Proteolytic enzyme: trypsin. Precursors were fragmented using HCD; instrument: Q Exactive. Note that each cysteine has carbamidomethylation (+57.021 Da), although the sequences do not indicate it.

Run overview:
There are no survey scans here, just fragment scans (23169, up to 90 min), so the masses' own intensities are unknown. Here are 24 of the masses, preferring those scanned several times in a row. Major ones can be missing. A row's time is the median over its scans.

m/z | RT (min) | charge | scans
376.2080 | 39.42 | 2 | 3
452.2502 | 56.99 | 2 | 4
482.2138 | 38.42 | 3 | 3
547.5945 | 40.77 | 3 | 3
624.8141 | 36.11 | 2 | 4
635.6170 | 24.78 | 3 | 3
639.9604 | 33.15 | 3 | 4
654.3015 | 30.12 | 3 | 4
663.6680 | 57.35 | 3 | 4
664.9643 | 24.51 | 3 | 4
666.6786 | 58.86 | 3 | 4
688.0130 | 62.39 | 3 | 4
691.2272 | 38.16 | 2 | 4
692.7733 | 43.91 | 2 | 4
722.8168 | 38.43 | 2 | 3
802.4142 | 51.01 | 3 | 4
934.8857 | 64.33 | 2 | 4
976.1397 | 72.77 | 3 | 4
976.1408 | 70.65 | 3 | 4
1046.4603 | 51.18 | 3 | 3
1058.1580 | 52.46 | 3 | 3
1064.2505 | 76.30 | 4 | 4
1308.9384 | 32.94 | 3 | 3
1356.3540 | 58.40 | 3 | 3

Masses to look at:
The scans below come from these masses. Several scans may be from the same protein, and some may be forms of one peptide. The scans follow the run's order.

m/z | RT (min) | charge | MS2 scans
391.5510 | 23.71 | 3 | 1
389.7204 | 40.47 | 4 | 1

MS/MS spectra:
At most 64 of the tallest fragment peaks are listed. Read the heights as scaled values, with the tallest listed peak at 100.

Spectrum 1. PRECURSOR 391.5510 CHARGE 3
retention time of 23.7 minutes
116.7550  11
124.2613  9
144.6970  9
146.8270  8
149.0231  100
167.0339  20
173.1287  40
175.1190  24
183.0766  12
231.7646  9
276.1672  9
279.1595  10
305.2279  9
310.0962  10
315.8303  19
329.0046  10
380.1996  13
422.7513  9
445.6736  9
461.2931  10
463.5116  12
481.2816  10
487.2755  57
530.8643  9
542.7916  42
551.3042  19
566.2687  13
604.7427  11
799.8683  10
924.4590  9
Peptide: AQERVEAITR [0.99]
Interpreted peaks:
m/z 175.12: y1
m/z 183.08: b2-NH3
m/z 276.17: y2
m/z 422.75: y7++
m/z 487.28: y8++
m/z 542.79: y9-NH3++
m/z 551.30: y9++

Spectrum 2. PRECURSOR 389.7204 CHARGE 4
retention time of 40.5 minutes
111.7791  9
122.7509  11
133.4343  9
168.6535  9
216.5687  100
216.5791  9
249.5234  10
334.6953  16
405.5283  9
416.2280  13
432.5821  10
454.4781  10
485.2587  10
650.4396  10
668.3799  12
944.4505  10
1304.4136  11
Peptide: IAQLDLAYHDIKR [0.60]
Interpreted peaks:
m/z 334.70: y5++
m/z 416.23: y6++
m/z 668.38: y5

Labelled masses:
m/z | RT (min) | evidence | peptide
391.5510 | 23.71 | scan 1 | AQERVEAITR
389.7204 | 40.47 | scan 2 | IAQLDLAYHDIKR (uncertain)